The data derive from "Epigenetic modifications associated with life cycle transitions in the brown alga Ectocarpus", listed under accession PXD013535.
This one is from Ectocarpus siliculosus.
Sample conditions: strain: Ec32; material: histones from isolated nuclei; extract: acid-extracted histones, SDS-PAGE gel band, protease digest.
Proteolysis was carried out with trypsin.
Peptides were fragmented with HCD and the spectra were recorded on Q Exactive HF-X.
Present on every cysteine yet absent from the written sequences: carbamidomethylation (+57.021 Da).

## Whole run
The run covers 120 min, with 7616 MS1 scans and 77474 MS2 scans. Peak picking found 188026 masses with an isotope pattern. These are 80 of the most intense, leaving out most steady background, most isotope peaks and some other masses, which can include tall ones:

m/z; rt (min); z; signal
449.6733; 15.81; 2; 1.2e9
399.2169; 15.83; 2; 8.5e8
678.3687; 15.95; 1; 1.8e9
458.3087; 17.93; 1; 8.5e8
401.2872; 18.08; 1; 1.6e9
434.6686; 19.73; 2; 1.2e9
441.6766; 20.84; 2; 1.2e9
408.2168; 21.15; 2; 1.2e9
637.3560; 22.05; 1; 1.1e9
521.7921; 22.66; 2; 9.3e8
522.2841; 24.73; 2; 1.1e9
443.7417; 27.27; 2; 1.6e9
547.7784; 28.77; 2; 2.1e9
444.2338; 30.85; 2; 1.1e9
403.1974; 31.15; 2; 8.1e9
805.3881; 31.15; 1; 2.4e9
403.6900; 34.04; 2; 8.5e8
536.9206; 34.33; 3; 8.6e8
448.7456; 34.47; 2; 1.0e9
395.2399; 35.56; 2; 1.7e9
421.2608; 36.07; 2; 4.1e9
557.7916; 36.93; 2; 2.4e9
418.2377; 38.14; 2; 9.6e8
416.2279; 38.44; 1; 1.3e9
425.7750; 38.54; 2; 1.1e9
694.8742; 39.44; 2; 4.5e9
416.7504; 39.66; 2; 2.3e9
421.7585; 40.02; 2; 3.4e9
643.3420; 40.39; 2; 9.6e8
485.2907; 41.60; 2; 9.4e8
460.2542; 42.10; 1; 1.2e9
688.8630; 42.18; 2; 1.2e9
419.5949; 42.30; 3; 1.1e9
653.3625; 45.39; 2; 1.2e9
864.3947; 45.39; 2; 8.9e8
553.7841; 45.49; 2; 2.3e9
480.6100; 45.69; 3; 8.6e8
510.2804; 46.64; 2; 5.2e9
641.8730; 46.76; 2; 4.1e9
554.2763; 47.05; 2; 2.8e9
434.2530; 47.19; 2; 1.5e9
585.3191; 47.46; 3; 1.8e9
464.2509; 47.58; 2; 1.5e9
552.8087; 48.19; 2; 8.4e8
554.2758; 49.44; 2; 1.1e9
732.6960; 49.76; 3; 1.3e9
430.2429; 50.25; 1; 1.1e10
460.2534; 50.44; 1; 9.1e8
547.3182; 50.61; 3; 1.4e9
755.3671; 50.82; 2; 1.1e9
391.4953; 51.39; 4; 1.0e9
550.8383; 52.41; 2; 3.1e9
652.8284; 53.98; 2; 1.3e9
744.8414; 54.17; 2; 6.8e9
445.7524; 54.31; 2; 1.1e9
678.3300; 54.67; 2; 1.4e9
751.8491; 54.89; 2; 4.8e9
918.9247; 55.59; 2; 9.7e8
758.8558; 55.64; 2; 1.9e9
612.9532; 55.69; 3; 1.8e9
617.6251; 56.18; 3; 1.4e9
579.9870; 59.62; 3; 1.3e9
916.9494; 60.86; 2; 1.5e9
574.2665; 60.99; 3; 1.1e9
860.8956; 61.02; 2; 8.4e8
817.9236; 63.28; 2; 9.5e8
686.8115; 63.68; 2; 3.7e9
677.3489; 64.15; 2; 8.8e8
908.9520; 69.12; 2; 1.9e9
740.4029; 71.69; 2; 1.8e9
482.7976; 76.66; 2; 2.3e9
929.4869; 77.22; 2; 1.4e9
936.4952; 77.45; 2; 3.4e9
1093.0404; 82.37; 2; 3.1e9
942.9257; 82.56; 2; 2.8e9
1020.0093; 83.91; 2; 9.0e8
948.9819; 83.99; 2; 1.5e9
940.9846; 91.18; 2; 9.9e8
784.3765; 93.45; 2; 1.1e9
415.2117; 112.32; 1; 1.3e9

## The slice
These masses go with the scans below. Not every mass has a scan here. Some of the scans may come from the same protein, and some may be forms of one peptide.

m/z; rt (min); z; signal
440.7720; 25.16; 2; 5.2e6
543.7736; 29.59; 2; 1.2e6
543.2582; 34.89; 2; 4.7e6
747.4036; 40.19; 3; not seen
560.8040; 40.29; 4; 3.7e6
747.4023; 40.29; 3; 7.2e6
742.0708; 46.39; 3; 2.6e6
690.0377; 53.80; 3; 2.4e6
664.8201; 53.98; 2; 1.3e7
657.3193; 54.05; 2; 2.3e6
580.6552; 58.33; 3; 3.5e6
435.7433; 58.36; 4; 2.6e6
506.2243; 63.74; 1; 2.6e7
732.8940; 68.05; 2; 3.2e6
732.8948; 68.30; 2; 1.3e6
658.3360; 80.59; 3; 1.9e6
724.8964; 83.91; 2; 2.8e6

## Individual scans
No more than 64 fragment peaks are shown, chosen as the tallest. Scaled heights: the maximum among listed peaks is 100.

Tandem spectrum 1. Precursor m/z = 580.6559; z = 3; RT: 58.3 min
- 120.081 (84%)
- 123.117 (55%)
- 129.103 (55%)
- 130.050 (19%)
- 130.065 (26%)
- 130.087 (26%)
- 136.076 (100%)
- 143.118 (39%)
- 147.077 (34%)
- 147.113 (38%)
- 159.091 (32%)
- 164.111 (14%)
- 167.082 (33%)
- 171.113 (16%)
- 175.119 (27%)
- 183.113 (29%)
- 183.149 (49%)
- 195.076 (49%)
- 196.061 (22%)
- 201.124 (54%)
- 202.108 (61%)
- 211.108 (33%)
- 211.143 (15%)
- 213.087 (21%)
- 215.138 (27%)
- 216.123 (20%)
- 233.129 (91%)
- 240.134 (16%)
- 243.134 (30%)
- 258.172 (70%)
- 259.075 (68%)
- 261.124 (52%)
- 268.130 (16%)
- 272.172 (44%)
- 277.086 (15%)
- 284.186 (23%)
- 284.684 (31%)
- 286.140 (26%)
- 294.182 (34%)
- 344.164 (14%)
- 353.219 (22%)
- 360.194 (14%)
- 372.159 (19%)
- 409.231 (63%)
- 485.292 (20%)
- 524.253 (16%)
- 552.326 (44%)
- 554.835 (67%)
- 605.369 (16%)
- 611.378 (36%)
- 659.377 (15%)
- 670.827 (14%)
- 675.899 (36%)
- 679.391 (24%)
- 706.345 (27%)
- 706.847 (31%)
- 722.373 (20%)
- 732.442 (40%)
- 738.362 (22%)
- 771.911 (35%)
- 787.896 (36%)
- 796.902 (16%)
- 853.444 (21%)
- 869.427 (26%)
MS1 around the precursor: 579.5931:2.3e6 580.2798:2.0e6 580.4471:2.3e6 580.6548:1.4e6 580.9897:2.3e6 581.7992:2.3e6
Fragment annotation: y1 = 147.113 | y2 = 294.182 | y5 = 605.369 | y9^2 = 554.835 | y10^2 = 611.378 | y11^2 = 675.899 | y12^2 = 732.442 | b2 = 277.086 | y1-H2O = 129.103 | y1-NH3 = 130.087 | b2-CH4SO = 213.087 | b2-H2O = 259.075 | b3-H2O = 372.159 | Imm-F = 120.081
Interpretation: EM[Oxidation]IELPLRHPTLFK
Estimated confidence: 0.99
Could also be: none close

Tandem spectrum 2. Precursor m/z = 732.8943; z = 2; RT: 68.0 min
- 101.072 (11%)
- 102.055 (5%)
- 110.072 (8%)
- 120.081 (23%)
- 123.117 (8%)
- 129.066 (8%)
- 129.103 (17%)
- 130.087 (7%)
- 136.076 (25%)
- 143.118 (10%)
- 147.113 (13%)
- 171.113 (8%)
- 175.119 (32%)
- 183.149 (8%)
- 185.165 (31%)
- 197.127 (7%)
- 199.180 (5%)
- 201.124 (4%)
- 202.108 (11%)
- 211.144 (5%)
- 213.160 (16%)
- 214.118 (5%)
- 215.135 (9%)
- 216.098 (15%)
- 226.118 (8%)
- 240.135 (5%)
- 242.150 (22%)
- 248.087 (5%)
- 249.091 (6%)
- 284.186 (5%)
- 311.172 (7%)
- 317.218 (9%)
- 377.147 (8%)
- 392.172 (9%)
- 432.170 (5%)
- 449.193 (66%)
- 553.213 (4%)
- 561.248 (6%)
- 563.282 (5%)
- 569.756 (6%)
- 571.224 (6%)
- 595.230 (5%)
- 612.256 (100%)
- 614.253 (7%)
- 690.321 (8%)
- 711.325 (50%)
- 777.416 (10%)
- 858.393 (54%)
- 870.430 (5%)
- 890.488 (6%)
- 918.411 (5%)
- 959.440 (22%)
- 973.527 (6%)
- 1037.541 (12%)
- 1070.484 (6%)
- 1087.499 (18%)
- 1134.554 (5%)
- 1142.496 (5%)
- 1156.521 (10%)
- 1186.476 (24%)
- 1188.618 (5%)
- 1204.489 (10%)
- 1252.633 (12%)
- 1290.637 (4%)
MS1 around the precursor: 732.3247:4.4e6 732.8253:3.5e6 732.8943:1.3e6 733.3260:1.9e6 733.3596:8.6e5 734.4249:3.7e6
Fragment annotation: y1 = 147.113 | y3 = 317.218 | y5 = 563.282 | y7 = 777.416 | y8 = 890.488 | y9 = 1037.541 | y11 = 1252.633 | b2 = 213.160 | y1-H2O = 129.103 | y1-NH3 = 130.087 | a2 = 185.165 | Imm-Q = 101.072
Interpretation: IVSQM[Oxidation]LTLMDGLK
Estimated confidence: 0.90
Could also be: none close

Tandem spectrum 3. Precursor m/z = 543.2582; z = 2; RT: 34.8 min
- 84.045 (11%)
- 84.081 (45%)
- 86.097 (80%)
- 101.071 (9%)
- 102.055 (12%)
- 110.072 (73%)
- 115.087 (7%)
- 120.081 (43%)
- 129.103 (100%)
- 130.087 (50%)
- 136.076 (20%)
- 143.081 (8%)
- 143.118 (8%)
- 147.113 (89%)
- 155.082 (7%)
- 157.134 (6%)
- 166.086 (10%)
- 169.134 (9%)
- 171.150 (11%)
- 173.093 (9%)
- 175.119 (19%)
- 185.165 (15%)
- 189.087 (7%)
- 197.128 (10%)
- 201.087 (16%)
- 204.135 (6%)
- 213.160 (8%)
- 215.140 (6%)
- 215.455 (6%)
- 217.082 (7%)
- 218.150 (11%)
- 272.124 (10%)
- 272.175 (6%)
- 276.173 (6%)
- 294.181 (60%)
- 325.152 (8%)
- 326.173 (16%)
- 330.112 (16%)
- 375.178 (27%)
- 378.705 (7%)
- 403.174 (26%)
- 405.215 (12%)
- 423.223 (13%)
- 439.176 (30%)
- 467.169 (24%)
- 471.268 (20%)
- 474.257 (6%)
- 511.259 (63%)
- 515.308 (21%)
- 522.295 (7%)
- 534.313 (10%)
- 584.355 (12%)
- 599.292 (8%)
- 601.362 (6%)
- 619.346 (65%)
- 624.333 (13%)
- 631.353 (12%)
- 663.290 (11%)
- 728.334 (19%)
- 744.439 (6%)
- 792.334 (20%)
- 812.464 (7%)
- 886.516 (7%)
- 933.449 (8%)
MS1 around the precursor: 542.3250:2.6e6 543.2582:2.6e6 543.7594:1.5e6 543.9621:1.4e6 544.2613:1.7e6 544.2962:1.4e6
Fragment annotation: y1 = 147.113 | y2 = 294.181 | y3 = 423.223 | y4 = 522.295 | y5 = 619.346 | y6^2 = 378.705 | b3 = 330.112 | b4 = 467.169 | b6 = 663.290 | b7 = 792.334 | y1-H2O = 129.103 | y1-NH3 = 130.087 | y2-H2O = 276.173 | y3-H2O = 405.215 | b4-CH4SO = 403.174 | b6-CH4SO = 599.292 | b7-CH4SO = 728.334 | a1 = 84.045 | a2 = 155.082 | a4 = 439.176 | precursor-CH4SO^2 = 511.259 | internal PVE = 326.173 | Imm-K-NH3 = 84.081 | Imm-Q = 101.071 | Imm-E = 102.055 | Imm-H = 110.072 | Imm-F = 120.081
Interpretation: [Gln->pyro-Glu]-QAM[Oxidation]HPVEFK
Estimated confidence: 0.99
Could also be: none close

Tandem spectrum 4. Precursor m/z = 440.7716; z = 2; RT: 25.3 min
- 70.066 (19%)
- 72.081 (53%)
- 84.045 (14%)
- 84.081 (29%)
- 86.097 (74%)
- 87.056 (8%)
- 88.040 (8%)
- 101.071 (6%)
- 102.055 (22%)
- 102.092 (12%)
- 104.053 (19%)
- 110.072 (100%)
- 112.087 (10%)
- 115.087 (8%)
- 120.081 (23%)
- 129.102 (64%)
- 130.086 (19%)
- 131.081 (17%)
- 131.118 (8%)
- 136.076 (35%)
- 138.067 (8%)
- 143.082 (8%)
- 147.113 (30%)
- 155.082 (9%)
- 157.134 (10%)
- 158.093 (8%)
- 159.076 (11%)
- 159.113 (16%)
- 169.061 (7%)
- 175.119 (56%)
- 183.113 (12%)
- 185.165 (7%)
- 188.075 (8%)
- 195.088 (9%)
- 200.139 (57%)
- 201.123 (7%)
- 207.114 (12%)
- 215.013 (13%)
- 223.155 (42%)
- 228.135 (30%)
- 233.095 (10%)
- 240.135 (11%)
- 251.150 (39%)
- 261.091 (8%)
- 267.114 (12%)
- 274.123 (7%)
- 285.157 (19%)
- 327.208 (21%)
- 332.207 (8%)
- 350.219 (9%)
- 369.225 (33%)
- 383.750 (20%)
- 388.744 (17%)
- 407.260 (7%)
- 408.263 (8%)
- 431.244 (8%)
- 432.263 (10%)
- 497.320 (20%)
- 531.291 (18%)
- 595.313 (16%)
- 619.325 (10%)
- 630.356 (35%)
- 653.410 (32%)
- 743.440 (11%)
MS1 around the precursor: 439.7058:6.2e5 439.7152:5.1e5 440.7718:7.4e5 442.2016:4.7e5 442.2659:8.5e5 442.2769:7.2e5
Fragment annotation: y1 = 175.119 | y3 = 369.225 | y4 = 497.320 | y6 = 653.410 | y6^2 = 327.208 | y7^2 = 383.750 | b2 = 228.135 | b3 = 285.157 | y1-NH3 = 158.093 | a1 = 87.056 | a2 = 200.139 | precursor-NH3^2 = 432.263 | Imm-P = 70.066 | Imm-V = 72.081 | Imm-K-NH3 = 84.081 | Imm-L/I = 86.097 | Imm-R-NH3 = 112.087
Interpretation: NLGVKPPR
Estimated confidence: 0.98
Could also be: none close

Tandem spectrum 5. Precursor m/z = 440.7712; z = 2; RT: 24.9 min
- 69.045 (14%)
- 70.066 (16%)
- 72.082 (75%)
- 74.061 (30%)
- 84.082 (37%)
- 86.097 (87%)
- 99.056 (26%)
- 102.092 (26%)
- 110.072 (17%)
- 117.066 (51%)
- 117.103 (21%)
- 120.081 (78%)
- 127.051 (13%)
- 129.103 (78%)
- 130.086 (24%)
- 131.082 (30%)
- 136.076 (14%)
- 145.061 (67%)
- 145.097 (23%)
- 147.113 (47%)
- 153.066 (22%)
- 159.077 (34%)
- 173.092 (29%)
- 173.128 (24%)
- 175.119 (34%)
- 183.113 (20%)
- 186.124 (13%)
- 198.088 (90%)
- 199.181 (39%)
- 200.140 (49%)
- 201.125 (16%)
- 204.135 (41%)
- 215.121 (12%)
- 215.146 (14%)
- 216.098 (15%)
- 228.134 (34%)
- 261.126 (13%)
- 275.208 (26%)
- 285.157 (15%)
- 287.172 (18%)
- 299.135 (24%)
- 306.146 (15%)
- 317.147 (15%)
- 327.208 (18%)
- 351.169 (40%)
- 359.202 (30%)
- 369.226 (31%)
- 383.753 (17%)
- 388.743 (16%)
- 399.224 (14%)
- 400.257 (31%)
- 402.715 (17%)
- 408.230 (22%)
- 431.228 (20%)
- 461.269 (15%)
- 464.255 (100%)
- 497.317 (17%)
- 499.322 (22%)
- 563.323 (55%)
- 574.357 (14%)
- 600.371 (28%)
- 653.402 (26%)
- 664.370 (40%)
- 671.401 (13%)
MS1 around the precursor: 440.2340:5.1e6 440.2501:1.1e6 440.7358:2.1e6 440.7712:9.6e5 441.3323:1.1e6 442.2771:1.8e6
Same precursor as scan 4 and at about the same time. The peaks in common include that scan's b2, b3, y1, y3, y4, y6, y6^2 and y7^2.
Fragment annotation: y1 = 175.119 | y3 = 369.226 | y4 = 497.317 | y6 = 653.402 | y6^2 = 327.208 | y7^2 = 383.753 | b2 = 228.134 | b3 = 285.157 | a2 = 200.140 | Imm-P = 70.066 | Imm-V = 72.082 | Imm-K-NH3 = 84.082 | Imm-L/I = 86.097
Interpretation: NLGVKPPR
Estimated confidence: 0.98
Could also be: none close
Probably co-isolated: GSATVLM[Oxidation]GK (2+, m/z 440.23): b2 = 145.061 | y1 = 147.113 | y2 = 204.135 | b3 = 216.098 | b4 = 317.147 | y3 = 351.169 | y4 = 464.255 | y5 = 563.323 | y6 = 664.370

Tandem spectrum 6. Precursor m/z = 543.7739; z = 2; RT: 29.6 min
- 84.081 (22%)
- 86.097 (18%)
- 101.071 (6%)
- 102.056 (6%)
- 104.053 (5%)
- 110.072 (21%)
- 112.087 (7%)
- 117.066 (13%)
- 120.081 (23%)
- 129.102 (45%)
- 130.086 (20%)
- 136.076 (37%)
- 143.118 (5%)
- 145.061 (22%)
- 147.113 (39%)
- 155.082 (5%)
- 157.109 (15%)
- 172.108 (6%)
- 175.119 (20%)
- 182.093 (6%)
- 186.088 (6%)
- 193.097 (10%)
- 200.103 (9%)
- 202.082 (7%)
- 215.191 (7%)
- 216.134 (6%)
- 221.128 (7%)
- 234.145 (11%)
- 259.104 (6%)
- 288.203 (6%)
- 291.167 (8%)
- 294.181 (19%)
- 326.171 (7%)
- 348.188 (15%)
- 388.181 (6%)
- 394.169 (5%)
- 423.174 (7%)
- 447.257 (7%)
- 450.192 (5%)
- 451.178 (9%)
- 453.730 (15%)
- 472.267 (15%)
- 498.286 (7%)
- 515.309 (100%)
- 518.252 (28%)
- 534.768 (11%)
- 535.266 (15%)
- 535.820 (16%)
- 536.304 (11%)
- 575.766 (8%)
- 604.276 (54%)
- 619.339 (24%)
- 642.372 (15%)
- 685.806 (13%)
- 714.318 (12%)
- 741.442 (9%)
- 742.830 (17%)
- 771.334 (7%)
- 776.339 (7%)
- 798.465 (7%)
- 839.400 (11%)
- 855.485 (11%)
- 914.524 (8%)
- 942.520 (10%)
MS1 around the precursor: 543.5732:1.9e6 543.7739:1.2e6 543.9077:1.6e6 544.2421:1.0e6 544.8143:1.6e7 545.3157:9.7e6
Compared with scan 3, the neutral mass is about 1.03 Da heavier. Shared peaks include that scan's y1, y2 and y5.
Fragment annotation: y1 = 147.113 | y2 = 294.181 | y5 = 619.339 | b2 = 200.103 | y1-H2O = 129.102 | y1-NH3 = 130.086 | b2-H2O = 182.093 | b4-H2O = 450.192 | b4-NH3 = 451.178 | b7-NH3 = 776.339 | b7-H2O^2 = 388.181 | a1 = 101.071 | a2 = 172.108 | precursor-H2O^2 = 534.768 | precursor-NH3^2 = 535.266 | internal PVE = 326.171 | Imm-K-NH3 = 84.081 | Imm-E = 102.056 | Imm-M = 104.053 | Imm-H = 110.072 | Imm-F = 120.081
Interpretation: QAMHPVEFK
Estimated confidence: 0.98
Could also be: none close

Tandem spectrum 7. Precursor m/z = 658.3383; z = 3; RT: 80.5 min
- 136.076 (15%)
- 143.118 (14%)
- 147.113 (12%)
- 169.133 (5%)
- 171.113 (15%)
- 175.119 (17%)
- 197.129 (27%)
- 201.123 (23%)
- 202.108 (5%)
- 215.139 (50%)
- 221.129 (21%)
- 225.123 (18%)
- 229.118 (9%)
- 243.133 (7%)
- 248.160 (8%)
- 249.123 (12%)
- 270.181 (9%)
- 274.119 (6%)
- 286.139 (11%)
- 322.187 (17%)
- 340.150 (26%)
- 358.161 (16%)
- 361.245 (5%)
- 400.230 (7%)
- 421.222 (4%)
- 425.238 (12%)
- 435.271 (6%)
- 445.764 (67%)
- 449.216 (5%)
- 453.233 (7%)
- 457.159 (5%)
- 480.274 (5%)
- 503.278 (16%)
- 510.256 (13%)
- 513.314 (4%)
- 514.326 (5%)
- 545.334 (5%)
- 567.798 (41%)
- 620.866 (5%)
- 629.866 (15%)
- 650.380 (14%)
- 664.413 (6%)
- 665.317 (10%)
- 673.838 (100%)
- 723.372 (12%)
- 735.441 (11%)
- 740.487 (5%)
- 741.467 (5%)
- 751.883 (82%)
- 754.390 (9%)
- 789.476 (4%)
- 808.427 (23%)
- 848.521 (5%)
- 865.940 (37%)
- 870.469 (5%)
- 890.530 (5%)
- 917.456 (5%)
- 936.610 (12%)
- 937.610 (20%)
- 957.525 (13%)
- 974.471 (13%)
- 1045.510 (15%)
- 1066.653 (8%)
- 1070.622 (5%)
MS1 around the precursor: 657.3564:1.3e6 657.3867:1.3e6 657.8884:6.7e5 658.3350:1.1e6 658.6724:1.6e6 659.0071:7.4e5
Fragment annotation: y1 = 175.119 | y2 = 322.187 | y3 = 435.271 | y7^2 = 445.764 | y8^2 = 503.278 | y9^2 = 567.798 | y11^2 = 673.838 | y12^2 = 723.372 | y13^2 = 751.883 | y14^2 = 808.427 | y15^2 = 865.940 | b2 = 243.133 | b3 = 358.161 | b2-H2O = 225.123 | b3-H2O = 340.150 | b4-H2O = 453.233 | b5-H2O = 510.256 | a2 = 215.139 | internal IG-CO = 143.118 | internal VP-CO = 169.133 | internal IG = 171.113 | internal VP = 197.129 | internal ID-CO = 201.123 | internal ID = 229.118 | internal IGV = 270.181 | internal DIG = 286.139 | internal PDEN[Deamidated] = 457.159
Interpretation: EIDIGVPDEN[Deamidated]GRLEIFR
Estimated confidence: 0.99
Could also be: none close

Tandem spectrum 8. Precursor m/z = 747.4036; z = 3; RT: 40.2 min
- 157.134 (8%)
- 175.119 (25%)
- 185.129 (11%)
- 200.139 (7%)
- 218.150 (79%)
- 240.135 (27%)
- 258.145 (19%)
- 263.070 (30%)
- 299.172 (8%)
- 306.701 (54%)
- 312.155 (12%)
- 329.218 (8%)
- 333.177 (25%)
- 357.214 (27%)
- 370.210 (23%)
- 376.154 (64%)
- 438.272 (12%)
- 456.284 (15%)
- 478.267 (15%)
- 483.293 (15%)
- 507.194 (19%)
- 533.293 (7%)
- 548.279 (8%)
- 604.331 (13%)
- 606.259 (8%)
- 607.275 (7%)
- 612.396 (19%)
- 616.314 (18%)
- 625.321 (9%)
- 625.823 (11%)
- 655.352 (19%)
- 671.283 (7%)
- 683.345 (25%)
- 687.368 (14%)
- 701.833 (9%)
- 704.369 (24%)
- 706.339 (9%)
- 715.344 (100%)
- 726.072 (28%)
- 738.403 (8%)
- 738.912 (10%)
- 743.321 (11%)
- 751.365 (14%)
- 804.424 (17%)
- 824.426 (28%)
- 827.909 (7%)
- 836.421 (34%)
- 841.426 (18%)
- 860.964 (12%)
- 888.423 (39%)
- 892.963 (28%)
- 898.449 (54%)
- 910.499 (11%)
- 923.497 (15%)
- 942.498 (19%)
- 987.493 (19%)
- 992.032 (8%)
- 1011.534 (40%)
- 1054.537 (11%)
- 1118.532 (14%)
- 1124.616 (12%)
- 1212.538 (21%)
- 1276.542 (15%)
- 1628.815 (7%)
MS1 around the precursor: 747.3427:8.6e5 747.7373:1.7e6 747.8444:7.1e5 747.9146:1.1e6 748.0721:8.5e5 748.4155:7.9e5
Fragment annotation: y1 = 175.119 | y5 = 612.396 | y5^2 = 306.701 | y15^2 = 836.421 | y16^2 = 892.963 | y17^2 = 942.498 | y18^2 = 992.032 | b3 = 258.145 | b4 = 357.214 | b5 = 456.284 | b16 = 1628.815 | y9-CH4SO = 1011.534 | y15-CH4SO^2 = 804.424 | y15-NH3^2 = 827.909 | y16-CH4SO^2 = 860.964 | y17-CH4SO^2 = 910.499 | b3-H2O = 240.135 | b5-H2O = 438.272 | a4 = 329.218 | precursor-CH4SO^3 = 726.072
Interpretation: ASVVVIGATNRPNSM[Oxidation]DPALRR
Estimated confidence: 0.90
Could also be: none close

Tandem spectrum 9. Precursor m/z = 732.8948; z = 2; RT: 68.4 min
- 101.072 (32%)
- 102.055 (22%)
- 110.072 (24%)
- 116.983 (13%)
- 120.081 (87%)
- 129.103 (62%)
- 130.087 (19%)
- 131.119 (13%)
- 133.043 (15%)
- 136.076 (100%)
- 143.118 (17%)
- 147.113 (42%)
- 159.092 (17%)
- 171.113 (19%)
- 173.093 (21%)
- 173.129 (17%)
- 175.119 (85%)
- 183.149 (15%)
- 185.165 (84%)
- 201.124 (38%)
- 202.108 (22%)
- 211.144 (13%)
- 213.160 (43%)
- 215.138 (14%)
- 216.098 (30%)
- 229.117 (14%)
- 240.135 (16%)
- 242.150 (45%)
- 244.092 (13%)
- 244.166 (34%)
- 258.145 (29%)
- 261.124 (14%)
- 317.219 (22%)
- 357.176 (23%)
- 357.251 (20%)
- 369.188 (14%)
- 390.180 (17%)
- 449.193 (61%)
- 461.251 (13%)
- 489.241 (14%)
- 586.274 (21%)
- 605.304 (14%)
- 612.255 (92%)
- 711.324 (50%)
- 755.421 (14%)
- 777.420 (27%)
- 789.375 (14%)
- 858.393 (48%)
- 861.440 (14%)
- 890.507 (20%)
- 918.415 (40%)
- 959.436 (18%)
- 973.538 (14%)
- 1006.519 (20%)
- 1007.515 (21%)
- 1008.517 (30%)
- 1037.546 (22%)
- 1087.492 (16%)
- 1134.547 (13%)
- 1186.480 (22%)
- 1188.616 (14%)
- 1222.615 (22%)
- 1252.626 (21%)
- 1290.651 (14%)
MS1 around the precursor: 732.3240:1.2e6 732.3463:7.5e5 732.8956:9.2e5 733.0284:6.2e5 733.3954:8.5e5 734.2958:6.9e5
The same precursor as scan 2 and at about the same time. Shared peaks include that scan's b2, y1, y3, y7, y8, y9 and y11.
Fragment annotation: y1 = 147.113 | y3 = 317.219 | y7 = 777.420 | y8 = 890.507 | y9 = 1037.546 | y11 = 1252.626 | b2 = 213.160 | y1-H2O = 129.103 | y1-NH3 = 130.087 | y9-CH4SO = 973.538 | a2 = 185.165 | Imm-Q = 101.072
Interpretation: IVSQM[Oxidation]LTLMDGLK
Estimated confidence: 0.99
Could also be: none close

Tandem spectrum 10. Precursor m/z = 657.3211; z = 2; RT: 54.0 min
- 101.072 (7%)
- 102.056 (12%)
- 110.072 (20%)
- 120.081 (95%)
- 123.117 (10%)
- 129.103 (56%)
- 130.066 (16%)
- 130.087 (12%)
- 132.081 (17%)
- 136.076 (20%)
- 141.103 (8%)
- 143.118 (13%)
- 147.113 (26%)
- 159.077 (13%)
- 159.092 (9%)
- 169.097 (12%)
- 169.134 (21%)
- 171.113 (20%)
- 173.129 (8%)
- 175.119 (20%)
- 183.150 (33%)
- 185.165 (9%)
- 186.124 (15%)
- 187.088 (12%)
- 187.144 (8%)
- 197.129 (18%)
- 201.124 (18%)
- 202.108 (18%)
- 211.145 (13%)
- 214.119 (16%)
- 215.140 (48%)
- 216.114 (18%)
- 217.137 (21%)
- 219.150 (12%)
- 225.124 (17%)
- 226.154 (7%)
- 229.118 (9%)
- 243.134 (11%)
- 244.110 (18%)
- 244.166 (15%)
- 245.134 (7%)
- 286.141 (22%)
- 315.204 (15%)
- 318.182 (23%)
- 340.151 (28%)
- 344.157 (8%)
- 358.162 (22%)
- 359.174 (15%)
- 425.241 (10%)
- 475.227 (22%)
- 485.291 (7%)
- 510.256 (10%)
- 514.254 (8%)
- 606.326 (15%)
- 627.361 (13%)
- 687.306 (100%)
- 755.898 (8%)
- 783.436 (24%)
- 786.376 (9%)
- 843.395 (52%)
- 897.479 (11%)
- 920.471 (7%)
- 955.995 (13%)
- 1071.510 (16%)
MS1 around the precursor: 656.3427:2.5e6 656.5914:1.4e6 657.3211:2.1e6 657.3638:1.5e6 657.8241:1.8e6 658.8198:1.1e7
Against scan 7, this peptide measures about 659.37 Da lighter. The peaks in common include scan 7's b2, b3 and y1. Moved by the same mass, divided by the ion's charge: that scan's y11^2 to 344.157 (y6^2 here).
Fragment annotation: y1 = 175.119 | y4 = 475.227 | y6 = 687.306 | y6^2 = 344.157 | y7 = 786.376 | y8 = 843.395 | y10 = 1071.510 | b2 = 243.134 | b3 = 358.162 | b2-H2O = 225.124 | b3-H2O = 340.151 | b5-H2O = 510.256 | a1 = 102.056 | a2 = 215.140 | internal DIG = 286.141
Interpretation: EIDIGVPDENGR
Estimated confidence: 0.99
Could also be: none close
Probably co-isolated: GIFVNPASAAAPAK (2+, m/z 657.36): y1 = 147.113 | b2 = 171.113 | y3 = 315.204 | b3 = 318.182 | y9 = 783.436 | y10 = 897.479

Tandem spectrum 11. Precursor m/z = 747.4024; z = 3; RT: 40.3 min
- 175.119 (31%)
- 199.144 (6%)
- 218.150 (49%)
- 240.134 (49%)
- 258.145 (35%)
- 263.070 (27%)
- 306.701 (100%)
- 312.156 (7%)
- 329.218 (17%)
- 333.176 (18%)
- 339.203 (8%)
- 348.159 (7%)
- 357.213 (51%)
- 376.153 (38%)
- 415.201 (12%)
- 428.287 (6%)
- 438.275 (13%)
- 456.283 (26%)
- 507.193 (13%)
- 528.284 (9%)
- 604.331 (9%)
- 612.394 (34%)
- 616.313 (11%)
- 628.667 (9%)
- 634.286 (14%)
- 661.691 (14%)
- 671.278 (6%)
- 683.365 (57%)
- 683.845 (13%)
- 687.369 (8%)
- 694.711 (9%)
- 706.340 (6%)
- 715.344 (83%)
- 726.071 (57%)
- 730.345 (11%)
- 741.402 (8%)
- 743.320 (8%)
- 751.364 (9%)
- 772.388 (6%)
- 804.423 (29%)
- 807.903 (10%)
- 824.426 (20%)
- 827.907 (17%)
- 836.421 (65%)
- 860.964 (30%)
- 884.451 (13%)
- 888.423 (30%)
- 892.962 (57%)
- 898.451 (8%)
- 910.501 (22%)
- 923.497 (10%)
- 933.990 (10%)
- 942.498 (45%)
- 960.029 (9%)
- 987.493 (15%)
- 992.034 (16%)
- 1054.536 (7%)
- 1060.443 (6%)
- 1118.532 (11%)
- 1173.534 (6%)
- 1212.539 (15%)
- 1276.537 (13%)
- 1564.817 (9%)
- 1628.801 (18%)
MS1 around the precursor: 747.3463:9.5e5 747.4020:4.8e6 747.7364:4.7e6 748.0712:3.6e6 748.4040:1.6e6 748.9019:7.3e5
Same precursor as scan 8 and at about the same time. Shared peaks include scan 8's b16, y1, y5, y5^2, y15^2, y16^2, y17^2 and y18^2.
Fragment annotation: y1 = 175.119 | y5 = 612.394 | y5^2 = 306.701 | y13^2 = 772.388 | y14^2 = 807.903 | y15^2 = 836.421 | y16^2 = 892.962 | y17^2 = 942.498 | y18^2 = 992.034 | y18^3 = 661.691 | y19^3 = 694.711 | b3 = 258.145 | b4 = 357.213 | b5 = 456.283 | b16 = 1628.801 | y15-CH4SO^2 = 804.423 | y15-NH3^2 = 827.907 | y16-CH4SO^2 = 860.964 | y16-NH3^2 = 884.451 | y17-CH4SO^2 = 910.501 | y17-NH3^2 = 933.990 | y18-CH4SO^2 = 960.029 | b3-H2O = 240.134 | b4-H2O = 339.203 | b5-H2O = 438.275 | b16-CH4SO = 1564.817 | a4 = 329.218 | a5 = 428.287 | precursor-CH4SO^3 = 726.071 | precursor-H2O^3 = 741.402 | internal VV = 199.144 | internal M[Oxidation]D = 263.070
Interpretation: ASVVVIGATNRPNSM[Oxidation]DPALRR
Estimated confidence: 0.90
Could also be: none close

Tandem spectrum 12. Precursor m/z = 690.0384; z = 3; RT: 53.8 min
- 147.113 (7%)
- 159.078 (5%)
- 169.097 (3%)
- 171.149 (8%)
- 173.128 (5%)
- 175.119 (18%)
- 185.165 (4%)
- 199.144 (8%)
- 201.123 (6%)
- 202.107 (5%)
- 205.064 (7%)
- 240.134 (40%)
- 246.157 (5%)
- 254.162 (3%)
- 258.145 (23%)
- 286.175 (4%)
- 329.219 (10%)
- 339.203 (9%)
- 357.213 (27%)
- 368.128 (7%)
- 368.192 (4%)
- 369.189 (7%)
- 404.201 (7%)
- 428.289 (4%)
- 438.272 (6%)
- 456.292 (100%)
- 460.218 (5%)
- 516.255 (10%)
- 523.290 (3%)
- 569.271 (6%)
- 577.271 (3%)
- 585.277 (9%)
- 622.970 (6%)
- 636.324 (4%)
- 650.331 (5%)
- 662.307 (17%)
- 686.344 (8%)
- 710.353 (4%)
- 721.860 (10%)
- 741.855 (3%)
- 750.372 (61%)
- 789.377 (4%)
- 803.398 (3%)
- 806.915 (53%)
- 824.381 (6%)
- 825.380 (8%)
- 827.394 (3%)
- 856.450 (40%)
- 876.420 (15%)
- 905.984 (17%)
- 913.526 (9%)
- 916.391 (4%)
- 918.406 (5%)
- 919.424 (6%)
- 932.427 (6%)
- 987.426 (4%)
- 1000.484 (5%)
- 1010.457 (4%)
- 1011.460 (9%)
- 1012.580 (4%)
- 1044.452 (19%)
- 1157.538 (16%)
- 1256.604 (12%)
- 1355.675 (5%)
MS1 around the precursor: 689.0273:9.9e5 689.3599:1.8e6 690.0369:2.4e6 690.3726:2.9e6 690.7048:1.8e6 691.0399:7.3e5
Relative to scan 11, this peptide measures about 172.09 Da lighter. Recurring here: that scan's b3, b4 and y1. Moved by the same mass, divided by the ion's charge: that scan's y13^2 to 686.344 (y12^2 here), y14^2 to 721.860 (y13^2 here), y15^2 to 750.372 (y14^2 here), y17^2 to 856.450 (y16^2 here), y18^2 to 905.984 (y17^2 here).
Fragment annotation: y1 = 175.119 | y4 = 456.292 | y9 = 1000.484 | y12^2 = 686.344 | y13^2 = 721.860 | y14^2 = 750.372 | y16^2 = 856.450 | y17^2 = 905.984 | b2 = 159.078 | b3 = 258.145 | b4 = 357.213 | b16^2 = 806.915 | y14-NH3^2 = 741.855 | b3-H2O = 240.134 | b4-H2O = 339.203 | b5-H2O = 438.272 | a4 = 329.219 | internal PA = 169.097 | internal VV-CO = 171.149 | internal VV = 199.144 | internal RP = 254.162 | internal SVV = 286.175
Interpretation: ASVVVIGATNRPNSMDPALR
Estimated confidence: 0.99
Could also be: none close
Probably co-isolated: M[Oxidation]GYWDADYNVK (2+, m/z 689.29): y1 = 147.113 | b2 = 205.064 | b3 = 368.128 | y4 = 523.290 | y7 = 824.381 | y8 = 1010.457

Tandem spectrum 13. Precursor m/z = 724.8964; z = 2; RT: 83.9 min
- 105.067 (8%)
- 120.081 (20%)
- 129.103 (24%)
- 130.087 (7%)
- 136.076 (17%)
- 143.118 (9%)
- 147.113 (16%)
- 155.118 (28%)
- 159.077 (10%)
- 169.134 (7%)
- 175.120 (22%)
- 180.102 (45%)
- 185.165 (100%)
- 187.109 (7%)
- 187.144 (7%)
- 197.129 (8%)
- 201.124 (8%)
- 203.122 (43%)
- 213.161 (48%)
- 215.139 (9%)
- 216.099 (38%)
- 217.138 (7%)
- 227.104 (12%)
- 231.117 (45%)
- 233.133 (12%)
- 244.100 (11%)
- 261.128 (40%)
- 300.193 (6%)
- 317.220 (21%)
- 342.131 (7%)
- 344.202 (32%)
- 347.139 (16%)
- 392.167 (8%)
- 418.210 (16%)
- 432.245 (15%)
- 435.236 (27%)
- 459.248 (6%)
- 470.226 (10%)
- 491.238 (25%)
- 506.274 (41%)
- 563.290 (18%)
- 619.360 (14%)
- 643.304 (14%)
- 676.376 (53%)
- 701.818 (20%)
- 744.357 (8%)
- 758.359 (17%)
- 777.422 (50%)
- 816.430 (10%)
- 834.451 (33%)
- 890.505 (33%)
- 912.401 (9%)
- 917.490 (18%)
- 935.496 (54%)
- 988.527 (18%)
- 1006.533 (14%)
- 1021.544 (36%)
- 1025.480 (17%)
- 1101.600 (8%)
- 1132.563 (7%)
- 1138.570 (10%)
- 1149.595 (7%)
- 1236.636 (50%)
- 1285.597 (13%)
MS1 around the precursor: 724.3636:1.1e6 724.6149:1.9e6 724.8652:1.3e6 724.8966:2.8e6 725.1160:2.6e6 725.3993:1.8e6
Compared with scan 2, the neutral mass is about 16.00 Da lighter. Recurring here: scan 2's b2, y1, y3, y5, y7 and y8. Moved by the same mass: that scan's y9 to 1021.544, y11 to 1236.636.
Fragment annotation: y1 = 147.113 | y3 = 317.220 | y4 = 432.245 | y5 = 563.290 | y6 = 676.376 | y7 = 777.422 | y8 = 890.505 | y9 = 1021.544 | y10 = 1149.595 | y11 = 1236.636 | b2 = 213.161 | b3 = 300.193 | y1-H2O = 129.103 | y1-NH3 = 130.087 | a2 = 185.165 | internal SQM = 347.139
Interpretation: IVSQMLTLMDGLK
Estimated confidence: 0.99
Could also be: none close
Probably co-isolated: VMLM[Oxidation]PEDKPETDLIM[Oxidation]IATGTGIAPYR (4+, m/z 724.36): y1 = 175.120 | b2 = 231.117 | b3 = 344.202 | y3 = 435.236 | b4 = 491.238 | y4 = 506.274 | y5 = 619.360 | y8 = 834.451 | y9 = 935.496 | y10 = 1006.533

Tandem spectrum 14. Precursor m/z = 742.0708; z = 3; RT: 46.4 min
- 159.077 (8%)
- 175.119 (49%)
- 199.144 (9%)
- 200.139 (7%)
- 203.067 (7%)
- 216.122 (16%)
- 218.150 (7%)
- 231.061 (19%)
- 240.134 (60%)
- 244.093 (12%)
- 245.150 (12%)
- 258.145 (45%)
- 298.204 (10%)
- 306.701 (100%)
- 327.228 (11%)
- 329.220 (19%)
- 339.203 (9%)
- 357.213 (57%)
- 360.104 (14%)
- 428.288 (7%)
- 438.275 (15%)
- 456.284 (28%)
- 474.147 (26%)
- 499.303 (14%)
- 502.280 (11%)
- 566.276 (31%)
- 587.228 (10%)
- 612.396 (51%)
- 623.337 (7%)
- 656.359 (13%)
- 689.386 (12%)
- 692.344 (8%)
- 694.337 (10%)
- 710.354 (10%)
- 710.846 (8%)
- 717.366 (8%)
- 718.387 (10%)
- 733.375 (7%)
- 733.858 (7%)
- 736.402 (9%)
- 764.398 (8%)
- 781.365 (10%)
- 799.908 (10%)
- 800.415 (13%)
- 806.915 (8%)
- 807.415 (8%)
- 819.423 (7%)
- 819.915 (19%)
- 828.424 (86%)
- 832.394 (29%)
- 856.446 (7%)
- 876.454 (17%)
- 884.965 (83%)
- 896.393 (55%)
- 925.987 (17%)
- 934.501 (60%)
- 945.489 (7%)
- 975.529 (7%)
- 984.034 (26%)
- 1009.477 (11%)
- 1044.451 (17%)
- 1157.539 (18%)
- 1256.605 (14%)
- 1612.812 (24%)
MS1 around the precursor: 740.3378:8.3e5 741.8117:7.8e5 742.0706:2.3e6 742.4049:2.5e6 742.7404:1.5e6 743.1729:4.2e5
Relative to scan 11, the neutral mass is about 15.99 Da lighter. The peaks in common include scan 11's b3, b4, b5, y1, y5 and y5^2. Shifted by that mass, divided by the ion's charge: that scan's b16 to 1612.812, y13^2 to 764.398, y14^2 to 799.908, y15^2 to 828.424, y16^2 to 884.965.
Fragment annotation: y1 = 175.119 | y5 = 612.396 | y5^2 = 306.701 | y8 = 945.489 | y13^2 = 764.398 | y14^2 = 799.908 | y15^2 = 828.424 | y16^2 = 884.965 | y17^2 = 934.501 | y18^2 = 984.034 | y18^3 = 656.359 | y19^3 = 689.386 | y20^3 = 718.387 | b2 = 159.077 | b3 = 258.145 | b4 = 357.213 | b5 = 456.284 | b16 = 1612.812 | b16^2 = 806.915 | y15-H2O^2 = 819.423 | y15-NH3^2 = 819.915 | y16-NH3^2 = 876.454 | y17-NH3^2 = 925.987 | y18-NH3^2 = 975.529 | b3-H2O = 240.134 | b4-H2O = 339.203 | b5-H2O = 438.275 | a4 = 329.220 | a5 = 428.288 | precursor-NH3^3 = 736.402 | internal VV = 199.144 | y14^2 iso1 = 800.415 | b16^2 iso1 = 807.415
Interpretation: ASVVVIGATNRPNSMDPALRR
Estimated confidence: 0.99
Could also be: none close

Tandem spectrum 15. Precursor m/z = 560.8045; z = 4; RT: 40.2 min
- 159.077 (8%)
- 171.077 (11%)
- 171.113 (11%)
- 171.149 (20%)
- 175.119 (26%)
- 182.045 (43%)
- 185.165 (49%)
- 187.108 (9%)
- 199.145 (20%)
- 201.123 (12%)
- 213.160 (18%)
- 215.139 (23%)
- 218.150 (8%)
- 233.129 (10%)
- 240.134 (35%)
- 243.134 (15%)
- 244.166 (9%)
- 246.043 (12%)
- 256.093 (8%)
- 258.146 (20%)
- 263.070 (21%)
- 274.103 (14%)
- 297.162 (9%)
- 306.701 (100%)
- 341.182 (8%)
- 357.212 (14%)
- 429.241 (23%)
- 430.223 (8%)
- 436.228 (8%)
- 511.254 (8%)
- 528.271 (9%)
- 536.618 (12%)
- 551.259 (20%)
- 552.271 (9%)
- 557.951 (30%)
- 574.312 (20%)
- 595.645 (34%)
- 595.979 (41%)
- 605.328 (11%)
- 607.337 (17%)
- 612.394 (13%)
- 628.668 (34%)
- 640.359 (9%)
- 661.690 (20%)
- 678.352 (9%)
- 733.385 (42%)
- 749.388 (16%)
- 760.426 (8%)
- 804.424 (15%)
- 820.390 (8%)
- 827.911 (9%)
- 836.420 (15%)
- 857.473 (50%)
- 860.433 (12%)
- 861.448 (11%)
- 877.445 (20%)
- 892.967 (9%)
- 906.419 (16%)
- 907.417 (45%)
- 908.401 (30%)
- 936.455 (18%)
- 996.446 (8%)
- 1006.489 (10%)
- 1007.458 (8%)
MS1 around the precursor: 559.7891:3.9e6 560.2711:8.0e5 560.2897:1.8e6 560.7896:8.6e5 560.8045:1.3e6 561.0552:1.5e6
The same neutral mass as scan 8, in a different charge state and at about the same time. Shared peaks include that scan's b3, b4, y1, y5, y5^2, y15^2 and y16^2.
Fragment annotation: y1 = 175.119 | y5 = 612.394 | y5^2 = 306.701 | y15^2 = 836.420 | y15^3 = 557.951 | y16^2 = 892.967 | y16^3 = 595.645 | y17^3 = 628.668 | y18^3 = 661.690 | b2 = 159.077 | b3 = 258.146 | b4 = 357.212 | b13^2 = 640.359 | y15-CH4SO^2 = 804.424 | y15-NH3^2 = 827.911 | b3-H2O = 240.134 | y16^3 iso1 = 595.979
Interpretation: ASVVVIGATNRPNSM[Oxidation]DPALRR
Estimated confidence: 0.90
Could also be: none close

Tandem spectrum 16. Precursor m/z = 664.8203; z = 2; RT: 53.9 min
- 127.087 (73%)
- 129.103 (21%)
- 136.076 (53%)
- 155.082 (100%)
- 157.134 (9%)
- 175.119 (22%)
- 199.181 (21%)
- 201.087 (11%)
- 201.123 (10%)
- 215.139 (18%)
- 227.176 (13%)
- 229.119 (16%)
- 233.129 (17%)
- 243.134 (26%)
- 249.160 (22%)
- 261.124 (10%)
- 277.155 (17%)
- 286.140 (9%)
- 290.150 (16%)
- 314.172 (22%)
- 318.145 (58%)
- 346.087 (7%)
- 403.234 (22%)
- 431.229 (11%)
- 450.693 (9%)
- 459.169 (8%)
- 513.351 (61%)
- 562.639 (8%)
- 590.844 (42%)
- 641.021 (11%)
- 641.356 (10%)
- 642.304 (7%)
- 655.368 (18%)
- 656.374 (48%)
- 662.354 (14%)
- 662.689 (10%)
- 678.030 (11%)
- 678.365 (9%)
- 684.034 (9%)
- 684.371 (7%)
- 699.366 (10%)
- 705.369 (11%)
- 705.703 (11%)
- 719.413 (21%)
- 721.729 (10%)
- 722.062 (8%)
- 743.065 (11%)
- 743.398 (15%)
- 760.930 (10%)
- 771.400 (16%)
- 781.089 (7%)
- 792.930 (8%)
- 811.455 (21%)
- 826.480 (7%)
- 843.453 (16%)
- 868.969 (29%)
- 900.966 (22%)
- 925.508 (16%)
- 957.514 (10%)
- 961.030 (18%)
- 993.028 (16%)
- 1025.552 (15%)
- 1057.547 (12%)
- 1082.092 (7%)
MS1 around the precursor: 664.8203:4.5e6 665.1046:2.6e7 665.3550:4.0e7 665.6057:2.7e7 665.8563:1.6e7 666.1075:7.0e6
Fragment annotation: y1 = 175.119 | y6 = 656.374 | y7 = 771.400 | b2 = 229.119 | b4 = 459.169 | a2 = 201.123
Interpretation: LDDDVDPEAIAR
Estimated confidence: 0.90
Could also be: none close
Probably co-isolated: GPYLLEALDTM[Oxidation]KEPTRPTDKPLR (4+, m/z 665.10): b2 = 155.082 | b3 = 318.145 | b4 = 431.229 | y4 = 513.351 | y7 = 826.480

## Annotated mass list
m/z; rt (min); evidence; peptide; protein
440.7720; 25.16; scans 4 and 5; NLGVKPPR; Uncharacterized protein (D8LBW0)
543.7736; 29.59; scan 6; QAMHPVEFK; Uncharacterized protein (D8LBW0)
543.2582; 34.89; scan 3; [Gln->pyro-Glu]-QAM[Oxidation]HPVEFK; Uncharacterized protein (D8LBW0)
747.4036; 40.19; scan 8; ASVVVIGATNRPNSM[Oxidation]DPALRR; Uncharacterized protein (D8LBW0)
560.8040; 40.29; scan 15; ASVVVIGATNRPNSM[Oxidation]DPALRR; Uncharacterized protein (D8LBW0)
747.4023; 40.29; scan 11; ASVVVIGATNRPNSM[Oxidation]DPALRR; Uncharacterized protein (D8LBW0)
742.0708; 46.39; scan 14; ASVVVIGATNRPNSMDPALRR; Uncharacterized protein (D8LBW0)
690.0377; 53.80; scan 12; ASVVVIGATNRPNSMDPALR; Uncharacterized protein (D8LBW0)
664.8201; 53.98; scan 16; LDDDVDPEAIAR; Uncharacterized protein (D8LBW0)
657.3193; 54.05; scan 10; EIDIGVPDENGR; Uncharacterized protein (D8LBW0)
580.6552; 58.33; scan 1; EM[Oxidation]IELPLRHPTLFK; Uncharacterized protein (D8LBW0)
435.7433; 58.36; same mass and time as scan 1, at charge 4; EM[Oxidation]IELPLRHPTLFK; Uncharacterized protein (D8LBW0)
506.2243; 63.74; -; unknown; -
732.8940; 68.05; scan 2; IVSQM[Oxidation]LTLMDGLK; Uncharacterized protein (D8LBW0)
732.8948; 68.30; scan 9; IVSQM[Oxidation]LTLMDGLK; Uncharacterized protein (D8LBW0)
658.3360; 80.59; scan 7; EIDIGVPDEN[Deamidated]GRLEIFR; Uncharacterized protein (D8LBW0)
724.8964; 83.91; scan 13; IVSQMLTLMDGLK; Uncharacterized protein (D8LBW0)

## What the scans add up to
- Scans 1, 2, 3, 4, 5, 6, 7, 8, 9, 10, 11, 12, 13, 14, 15 and 16: 9 peptides of Uncharacterized protein (Esi_0010_0010, D8LBW0). These scans cover residues 156-164, 217-238, 344-356, 359-379, 386-402 and 410-421 of its 831 residues.